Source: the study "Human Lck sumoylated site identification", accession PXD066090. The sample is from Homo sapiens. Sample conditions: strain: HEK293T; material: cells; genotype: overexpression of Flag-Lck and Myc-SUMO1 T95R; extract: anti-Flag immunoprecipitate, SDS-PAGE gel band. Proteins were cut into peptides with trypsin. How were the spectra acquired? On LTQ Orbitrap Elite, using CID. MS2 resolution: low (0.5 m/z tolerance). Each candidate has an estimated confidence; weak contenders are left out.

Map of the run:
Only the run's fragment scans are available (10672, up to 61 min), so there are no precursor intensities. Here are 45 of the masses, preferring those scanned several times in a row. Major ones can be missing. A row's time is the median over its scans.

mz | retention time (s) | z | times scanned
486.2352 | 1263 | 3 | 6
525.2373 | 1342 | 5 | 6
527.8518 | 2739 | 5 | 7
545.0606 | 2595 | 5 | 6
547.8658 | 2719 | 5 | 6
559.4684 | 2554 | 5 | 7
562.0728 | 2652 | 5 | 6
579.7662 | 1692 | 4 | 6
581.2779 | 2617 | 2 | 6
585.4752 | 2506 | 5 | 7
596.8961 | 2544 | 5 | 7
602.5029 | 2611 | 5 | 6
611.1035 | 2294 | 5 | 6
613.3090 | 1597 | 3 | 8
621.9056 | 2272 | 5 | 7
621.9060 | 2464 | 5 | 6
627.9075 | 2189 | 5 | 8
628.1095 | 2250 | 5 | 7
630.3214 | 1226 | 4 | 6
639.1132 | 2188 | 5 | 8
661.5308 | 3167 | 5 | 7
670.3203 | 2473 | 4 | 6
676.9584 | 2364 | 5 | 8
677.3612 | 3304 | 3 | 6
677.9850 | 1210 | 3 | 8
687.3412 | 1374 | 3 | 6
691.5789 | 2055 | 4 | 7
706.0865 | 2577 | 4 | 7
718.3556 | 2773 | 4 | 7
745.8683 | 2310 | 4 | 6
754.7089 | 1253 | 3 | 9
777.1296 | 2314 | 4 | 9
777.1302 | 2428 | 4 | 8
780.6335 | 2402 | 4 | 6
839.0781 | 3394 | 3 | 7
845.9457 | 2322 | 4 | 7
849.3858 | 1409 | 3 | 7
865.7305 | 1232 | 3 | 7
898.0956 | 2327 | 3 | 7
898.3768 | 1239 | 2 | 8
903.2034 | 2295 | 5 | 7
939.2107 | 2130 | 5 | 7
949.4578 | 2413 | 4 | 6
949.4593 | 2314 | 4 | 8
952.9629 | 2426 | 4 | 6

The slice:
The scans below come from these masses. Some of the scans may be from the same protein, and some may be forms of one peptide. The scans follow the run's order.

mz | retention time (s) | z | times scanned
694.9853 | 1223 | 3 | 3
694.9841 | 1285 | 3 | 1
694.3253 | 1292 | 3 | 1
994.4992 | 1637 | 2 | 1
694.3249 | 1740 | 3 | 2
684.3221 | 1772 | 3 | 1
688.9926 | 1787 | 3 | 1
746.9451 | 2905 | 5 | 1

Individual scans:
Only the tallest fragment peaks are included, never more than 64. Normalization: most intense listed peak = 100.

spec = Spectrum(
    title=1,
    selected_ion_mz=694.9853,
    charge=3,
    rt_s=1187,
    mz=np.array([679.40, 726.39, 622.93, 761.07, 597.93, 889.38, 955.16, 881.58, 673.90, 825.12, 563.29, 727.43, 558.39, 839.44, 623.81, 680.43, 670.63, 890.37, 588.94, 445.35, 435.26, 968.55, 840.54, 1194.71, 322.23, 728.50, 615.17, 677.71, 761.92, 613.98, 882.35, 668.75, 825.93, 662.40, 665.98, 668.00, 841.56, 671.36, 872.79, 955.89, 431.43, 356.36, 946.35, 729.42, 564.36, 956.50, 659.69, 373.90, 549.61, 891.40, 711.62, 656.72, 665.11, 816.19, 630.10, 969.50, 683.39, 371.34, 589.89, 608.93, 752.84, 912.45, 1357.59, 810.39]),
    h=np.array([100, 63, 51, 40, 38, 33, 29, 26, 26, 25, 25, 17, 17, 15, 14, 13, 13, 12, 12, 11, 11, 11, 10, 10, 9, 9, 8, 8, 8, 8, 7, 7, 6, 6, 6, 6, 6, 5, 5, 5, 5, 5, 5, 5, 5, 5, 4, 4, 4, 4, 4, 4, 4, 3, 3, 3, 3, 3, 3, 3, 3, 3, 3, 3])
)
Labelled peaks:
- 322.23: y2
- 435.26: y3
- 563.29: y4
- 726.39: y5
- 839.44: y6
- 968.55: y7
- 1194.71: y9
- 597.93: y9^2
- 615.17: b5
- 889.38: b7
- 445.35: b7^2
- 558.39: b9^2
- 622.93: b10^2
- 1357.59: b11
- 679.40: b11^2
- 761.07: b12^2
- 825.12: b13^2
- 881.58: b14^2
- 955.16: b15^2
- 588.94: y9-18^2
- 670.63: b11-18^2 or b11-17^2
- 564.36: y4 isotope
- 727.43: y5 isotope
- 840.54: y6 isotope
- 890.37: b7 isotope
- 969.50: y7 isotope
Leading candidate: M(ox)VRPDNC(cam)PEELYQLM(ox)R
Estimated confidence: 0.99
Alternative assignments: -

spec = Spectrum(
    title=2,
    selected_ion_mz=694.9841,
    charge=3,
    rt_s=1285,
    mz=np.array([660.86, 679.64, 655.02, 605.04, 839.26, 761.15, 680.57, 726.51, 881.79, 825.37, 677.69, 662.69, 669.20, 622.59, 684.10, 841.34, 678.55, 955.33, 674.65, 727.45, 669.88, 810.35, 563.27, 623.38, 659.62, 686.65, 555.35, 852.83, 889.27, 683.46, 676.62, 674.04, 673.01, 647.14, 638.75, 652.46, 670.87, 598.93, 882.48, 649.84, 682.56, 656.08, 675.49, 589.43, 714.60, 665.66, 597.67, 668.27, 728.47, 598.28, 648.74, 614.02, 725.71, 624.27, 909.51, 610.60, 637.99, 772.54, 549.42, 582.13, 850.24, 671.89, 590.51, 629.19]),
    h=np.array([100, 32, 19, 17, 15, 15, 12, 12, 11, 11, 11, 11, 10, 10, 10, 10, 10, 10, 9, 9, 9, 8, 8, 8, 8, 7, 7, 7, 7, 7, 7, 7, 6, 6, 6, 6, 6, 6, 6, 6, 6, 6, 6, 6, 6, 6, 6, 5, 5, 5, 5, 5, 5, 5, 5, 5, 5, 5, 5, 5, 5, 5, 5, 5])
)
Same precursor as scan 1, but 2 min later. Shared peaks include scan 1's b7, b10^2, b11^2, b12^2, b14^2, b15^2, y4 and y6.
Labelled peaks:
- 563.27: y4
- 839.26: y6
- 677.69: y10^2
- 841.34: y13^2
- 889.27: b7
- 622.59: b10^2
- 679.64: b11^2
- 761.15: b12^2
- 881.79: b14^2
- 955.33: b15^2
- 726.51: y5 or y11-17^2
Leading candidate: M(ox)VRPDNC(cam)PEELYQLM(ox)R
Estimated confidence: 0.95
Alternative assignments: -

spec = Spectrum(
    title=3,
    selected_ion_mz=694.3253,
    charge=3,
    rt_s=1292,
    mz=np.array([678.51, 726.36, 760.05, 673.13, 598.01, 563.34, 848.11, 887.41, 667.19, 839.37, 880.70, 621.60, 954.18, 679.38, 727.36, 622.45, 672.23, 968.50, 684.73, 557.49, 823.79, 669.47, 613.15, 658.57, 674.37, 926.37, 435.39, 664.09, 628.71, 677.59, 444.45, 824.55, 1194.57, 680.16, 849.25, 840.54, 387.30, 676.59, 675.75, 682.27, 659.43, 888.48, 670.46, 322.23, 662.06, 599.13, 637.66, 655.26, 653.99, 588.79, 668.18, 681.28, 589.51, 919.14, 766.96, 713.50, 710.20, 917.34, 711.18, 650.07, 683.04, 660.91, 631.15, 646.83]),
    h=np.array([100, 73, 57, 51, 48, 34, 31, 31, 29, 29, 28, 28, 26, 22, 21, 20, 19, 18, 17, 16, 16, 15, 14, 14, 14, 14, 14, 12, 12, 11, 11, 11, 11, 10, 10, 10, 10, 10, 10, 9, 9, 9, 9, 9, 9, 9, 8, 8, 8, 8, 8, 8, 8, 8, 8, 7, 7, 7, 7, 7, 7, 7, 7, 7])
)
Against scan 1, the neutral mass is about 1.98 Da lighter. Recurring here: scan 1's y2, y4, y5, y6, y7, y9 and y9^2.
Labelled peaks:
- 322.23: y2
- 563.34: y4
- 726.36: y5
- 839.37: y6
- 968.50: y7
- 1194.57: y9
- 598.01: y9^2
- 684.73: y10^2
- 848.11: y13^2
- 387.30: b3
- 713.50: b6
- 887.41: b7
- 444.45: b7^2
- 557.49: b9^2
- 678.51: b11^2
- 760.05: b12^2
- 823.79: b13^2
- 880.70: b14^2
- 954.18: b15^2
- 669.47: b11-18^2
- 435.39: y3 or b7-18^2
- 727.36: y5 isotope
- 840.54: y6 isotope
- 888.48: b7 isotope
Leading candidate: MVRPDNC(pam)PEELYQLM(ox)R
Estimated confidence: 0.90
Alternative assignments: -

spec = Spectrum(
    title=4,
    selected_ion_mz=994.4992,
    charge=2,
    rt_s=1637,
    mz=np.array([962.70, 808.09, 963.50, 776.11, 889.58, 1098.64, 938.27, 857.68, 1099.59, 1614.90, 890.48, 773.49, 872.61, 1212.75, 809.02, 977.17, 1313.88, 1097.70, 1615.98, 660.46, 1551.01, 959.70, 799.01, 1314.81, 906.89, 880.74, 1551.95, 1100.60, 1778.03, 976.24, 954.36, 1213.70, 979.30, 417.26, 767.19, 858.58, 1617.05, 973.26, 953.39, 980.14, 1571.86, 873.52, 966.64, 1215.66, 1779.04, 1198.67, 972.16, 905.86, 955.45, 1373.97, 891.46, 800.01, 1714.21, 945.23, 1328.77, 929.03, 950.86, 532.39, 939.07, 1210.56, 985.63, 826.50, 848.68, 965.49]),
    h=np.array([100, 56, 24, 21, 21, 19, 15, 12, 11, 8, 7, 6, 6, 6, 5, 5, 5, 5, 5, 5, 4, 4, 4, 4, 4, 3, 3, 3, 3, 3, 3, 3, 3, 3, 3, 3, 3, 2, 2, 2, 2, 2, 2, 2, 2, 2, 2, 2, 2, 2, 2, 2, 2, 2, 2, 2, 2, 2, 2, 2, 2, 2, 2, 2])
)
Labelled peaks:
- 417.26: y3
- 532.39: y4
- 660.46: y5
- 773.49: y6
- 872.61: y7
- 1098.64: y9
- 1212.75: y10
- 1313.88: y11
- 1614.90: y14
- 808.09: y14^2
- 1778.03: y15
- 889.58: y15^2
- 938.27: y16^2
- 890.48: b8
- 1215.66: b11
- 1328.77: b12
- 1571.86: b14
- 799.01: y14-18^2
- 1198.67: b11-17
- 891.46: b8 isotope
- 1213.70: y10 isotope
- 1314.81: y11 isotope
- 1615.98: y14 isotope
- 1779.04: y15 isotope
Leading candidate: IPYPGM(ox)TNPEVIQN(deam)LER
Estimated confidence: 0.75
Alternative assignments: IPYP(ox)GMTNPEVIQN(deam)LER (prob. 0.05)

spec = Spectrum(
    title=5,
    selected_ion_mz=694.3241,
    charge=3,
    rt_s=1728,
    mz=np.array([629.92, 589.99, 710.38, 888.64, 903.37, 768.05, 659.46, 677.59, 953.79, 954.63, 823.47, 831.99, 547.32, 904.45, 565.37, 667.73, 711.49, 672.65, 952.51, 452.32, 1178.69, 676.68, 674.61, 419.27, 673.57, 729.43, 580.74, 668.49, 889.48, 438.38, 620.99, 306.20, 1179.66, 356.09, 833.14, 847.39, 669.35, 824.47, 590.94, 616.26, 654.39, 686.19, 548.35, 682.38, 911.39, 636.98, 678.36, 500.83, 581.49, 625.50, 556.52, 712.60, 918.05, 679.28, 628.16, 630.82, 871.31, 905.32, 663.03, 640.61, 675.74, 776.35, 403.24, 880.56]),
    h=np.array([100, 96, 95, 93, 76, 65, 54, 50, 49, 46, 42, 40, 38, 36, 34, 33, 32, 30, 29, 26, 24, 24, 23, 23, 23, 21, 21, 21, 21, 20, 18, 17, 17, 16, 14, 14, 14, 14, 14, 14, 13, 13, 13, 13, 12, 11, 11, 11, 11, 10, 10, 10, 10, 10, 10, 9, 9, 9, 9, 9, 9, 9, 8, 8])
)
Labelled peaks:
- 306.20: y2
- 419.27: y3
- 547.32: y4
- 710.38: y5
- 823.47: y6
- 952.51: y7
- 1178.69: y9
- 589.99: y9^2
- 918.05: y14^2
- 403.24: b3
- 729.43: b6
- 903.37: b7
- 452.32: b7^2
- 500.83: b8^2
- 565.37: b9^2
- 629.92: b10^2
- 768.05: b12^2
- 831.99: b13^2
- 888.64: b14^2
- 953.79: b15^2
- 548.35: y4 isotope
- 711.49: y5 isotope
- 824.47: y6 isotope
- 904.45: b7 isotope
- 1179.66: y9 isotope
Leading candidate: M(ox)VRPDNC(pam)PEELYQLMR
Estimated confidence: 0.90
Alternative assignments: -

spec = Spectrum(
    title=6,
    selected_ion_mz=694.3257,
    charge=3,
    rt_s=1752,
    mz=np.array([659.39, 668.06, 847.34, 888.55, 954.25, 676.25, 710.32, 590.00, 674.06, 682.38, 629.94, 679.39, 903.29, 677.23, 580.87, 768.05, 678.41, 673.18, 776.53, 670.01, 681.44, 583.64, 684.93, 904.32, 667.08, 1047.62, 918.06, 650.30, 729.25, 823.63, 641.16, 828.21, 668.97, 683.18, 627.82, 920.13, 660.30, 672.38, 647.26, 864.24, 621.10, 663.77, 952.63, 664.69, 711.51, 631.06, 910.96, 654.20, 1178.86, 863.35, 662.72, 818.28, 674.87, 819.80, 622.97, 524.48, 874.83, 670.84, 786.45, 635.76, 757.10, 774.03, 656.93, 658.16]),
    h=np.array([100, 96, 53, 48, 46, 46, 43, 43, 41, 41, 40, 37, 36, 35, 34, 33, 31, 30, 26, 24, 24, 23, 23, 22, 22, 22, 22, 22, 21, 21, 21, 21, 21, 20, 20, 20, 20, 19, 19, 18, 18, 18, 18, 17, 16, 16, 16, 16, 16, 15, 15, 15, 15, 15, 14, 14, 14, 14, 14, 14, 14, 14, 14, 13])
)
The same precursor as scan 5 and at about the same time. Shared peaks include scan 5's b10^2, b12^2, b14^2, b15^2, y5, y7, y9^2 and y14^2.
Labelled peaks:
- 710.32: y5
- 952.63: y7
- 590.00: y9^2
- 918.06: y14^2
- 729.25: b6
- 903.29: b7
- 629.94: b10^2
- 768.05: b12^2
- 888.55: b14^2
- 954.25: b15^2
- 711.51: y5 isotope
- 904.32: b7 isotope
Leading candidate: M(ox)VRPDNC(pam)PEELYQLMR
Estimated confidence: 0.70
Alternative assignments: -

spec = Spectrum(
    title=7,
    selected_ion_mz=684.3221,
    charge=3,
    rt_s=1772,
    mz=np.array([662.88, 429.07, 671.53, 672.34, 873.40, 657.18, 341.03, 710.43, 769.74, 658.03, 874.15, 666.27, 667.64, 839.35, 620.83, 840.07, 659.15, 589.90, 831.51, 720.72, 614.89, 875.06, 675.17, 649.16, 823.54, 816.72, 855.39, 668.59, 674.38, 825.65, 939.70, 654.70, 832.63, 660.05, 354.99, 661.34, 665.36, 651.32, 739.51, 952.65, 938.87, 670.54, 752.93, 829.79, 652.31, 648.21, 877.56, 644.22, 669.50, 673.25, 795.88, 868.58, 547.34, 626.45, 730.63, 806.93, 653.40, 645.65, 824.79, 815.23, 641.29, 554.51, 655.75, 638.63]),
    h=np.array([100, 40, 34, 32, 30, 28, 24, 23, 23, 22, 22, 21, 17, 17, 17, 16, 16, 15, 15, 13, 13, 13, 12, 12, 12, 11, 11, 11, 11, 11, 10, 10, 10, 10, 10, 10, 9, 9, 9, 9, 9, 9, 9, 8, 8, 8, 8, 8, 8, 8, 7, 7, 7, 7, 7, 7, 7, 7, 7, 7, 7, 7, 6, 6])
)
Compared with scan 5, this peptide measures about 30.01 Da lighter. The peaks in common include that scan's y4, y5, y6, y7 and y9^2. Shifted by that mass, divided by the ion's charge: scan 5's b10^2 to 614.89, b12^2 to 752.93, b15^2 to 938.87.
Labelled peaks:
- 547.34: y4
- 710.43: y5
- 823.54: y6
- 952.65: y7
- 589.90: y9^2
- 614.89: b10^2
- 671.53: b11^2
- 752.93: b12^2
- 938.87: b15^2
- 855.39: b7-18
- 873.40: b7 or b14^2
Leading candidate: MVRPDNC(cam)PEELYQLMR
Estimated confidence: 0.99
Alternative assignments: -

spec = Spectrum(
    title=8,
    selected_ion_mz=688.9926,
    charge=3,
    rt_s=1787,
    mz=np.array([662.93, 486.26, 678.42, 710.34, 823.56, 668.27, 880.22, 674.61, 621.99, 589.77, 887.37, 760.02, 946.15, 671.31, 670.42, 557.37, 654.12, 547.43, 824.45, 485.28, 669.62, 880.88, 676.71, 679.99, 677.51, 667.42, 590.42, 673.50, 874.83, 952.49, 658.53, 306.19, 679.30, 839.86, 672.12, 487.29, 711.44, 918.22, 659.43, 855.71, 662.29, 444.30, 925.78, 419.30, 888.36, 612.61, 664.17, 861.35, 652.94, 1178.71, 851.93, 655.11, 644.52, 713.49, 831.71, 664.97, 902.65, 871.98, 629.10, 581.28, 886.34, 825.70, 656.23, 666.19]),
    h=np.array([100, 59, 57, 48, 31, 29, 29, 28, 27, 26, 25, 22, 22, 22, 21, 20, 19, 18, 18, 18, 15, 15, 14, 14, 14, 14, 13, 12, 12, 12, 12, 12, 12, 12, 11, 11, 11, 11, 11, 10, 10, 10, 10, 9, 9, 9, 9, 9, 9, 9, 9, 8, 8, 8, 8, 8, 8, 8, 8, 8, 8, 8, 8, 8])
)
Relative to scan 7, this peptide measures about 14.01 Da heavier. The peaks in common include scan 7's y4, y5, y6, y7 and y9^2. Shifted by that mass, divided by the ion's charge: that scan's b10^2 to 621.99, b11^2 to 678.42, b12^2 to 760.02, b15^2 to 946.15.
Labelled peaks:
- 306.19: y2
- 419.30: y3
- 547.43: y4
- 710.34: y5
- 823.56: y6
- 952.49: y7
- 1178.71: y9
- 589.77: y9^2
- 839.86: y13^2
- 918.22: y14^2
- 713.49: b6
- 887.37: b7
- 444.30: b7^2
- 557.37: b9^2
- 621.99: b10^2
- 678.42: b11^2
- 760.02: b12^2
- 946.15: b15^2
- 711.44: y5 isotope
- 824.45: y6 isotope
- 888.36: b7 isotope
Leading candidate: MVRPDNC(pam)PEELYQLMR
Estimated confidence: 0.90
Alternative assignments: -

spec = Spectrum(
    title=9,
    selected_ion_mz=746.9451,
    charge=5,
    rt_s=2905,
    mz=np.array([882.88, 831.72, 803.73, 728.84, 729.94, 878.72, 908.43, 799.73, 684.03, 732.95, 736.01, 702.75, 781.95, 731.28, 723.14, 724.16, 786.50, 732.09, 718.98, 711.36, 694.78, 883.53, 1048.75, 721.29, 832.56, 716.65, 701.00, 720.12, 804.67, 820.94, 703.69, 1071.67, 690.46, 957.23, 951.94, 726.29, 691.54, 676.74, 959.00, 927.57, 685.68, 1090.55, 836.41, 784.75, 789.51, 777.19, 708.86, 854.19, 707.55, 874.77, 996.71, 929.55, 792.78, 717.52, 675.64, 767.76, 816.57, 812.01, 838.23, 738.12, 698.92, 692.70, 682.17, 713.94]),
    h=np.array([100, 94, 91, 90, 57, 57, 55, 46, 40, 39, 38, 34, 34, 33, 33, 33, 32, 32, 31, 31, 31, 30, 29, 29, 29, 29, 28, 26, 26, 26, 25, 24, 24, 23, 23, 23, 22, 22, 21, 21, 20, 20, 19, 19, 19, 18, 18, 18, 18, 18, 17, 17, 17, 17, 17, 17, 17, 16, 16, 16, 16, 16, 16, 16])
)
Labelled peaks: no assignments
Leading candidate: ELSGLPSGPSAGSC(cam)PPPPPPC(cam)PPPPPVSTISC(cam)SYESA
Estimated confidence: 0.40
Alternative assignments: -

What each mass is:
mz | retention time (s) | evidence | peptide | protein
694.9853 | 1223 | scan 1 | M(ox)VRPDNC(cam)PEELYQLM(ox)R | LCK
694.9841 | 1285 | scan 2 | M(ox)VRPDNC(cam)PEELYQLM(ox)R | LCK
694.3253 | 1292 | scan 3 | MVRPDNC(pam)PEELYQLM(ox)R | LCK
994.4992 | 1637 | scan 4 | IPYPGM(ox)TNPEVIQN(deam)LER (site uncertain) | LCK
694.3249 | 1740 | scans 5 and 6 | M(ox)VRPDNC(pam)PEELYQLMR | LCK
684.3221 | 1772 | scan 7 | MVRPDNC(cam)PEELYQLMR | LCK
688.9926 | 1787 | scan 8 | MVRPDNC(pam)PEELYQLMR | LCK
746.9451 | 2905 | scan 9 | ELSGLPSGPSAGSC(cam)PPPPPPC(cam)PPPPPVSTISC(cam)SYESA (only a guess) | CAP1, if the peptide is right

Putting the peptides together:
- Scans 1, 2, 3, 4, 5, 7 and 8: 2 peptides of Tyrosine-protein kinase Lck (LCK, P06239). These scans cover residues 439-455 and 459-474 of its 509 residues. Scan 6 may belong here too.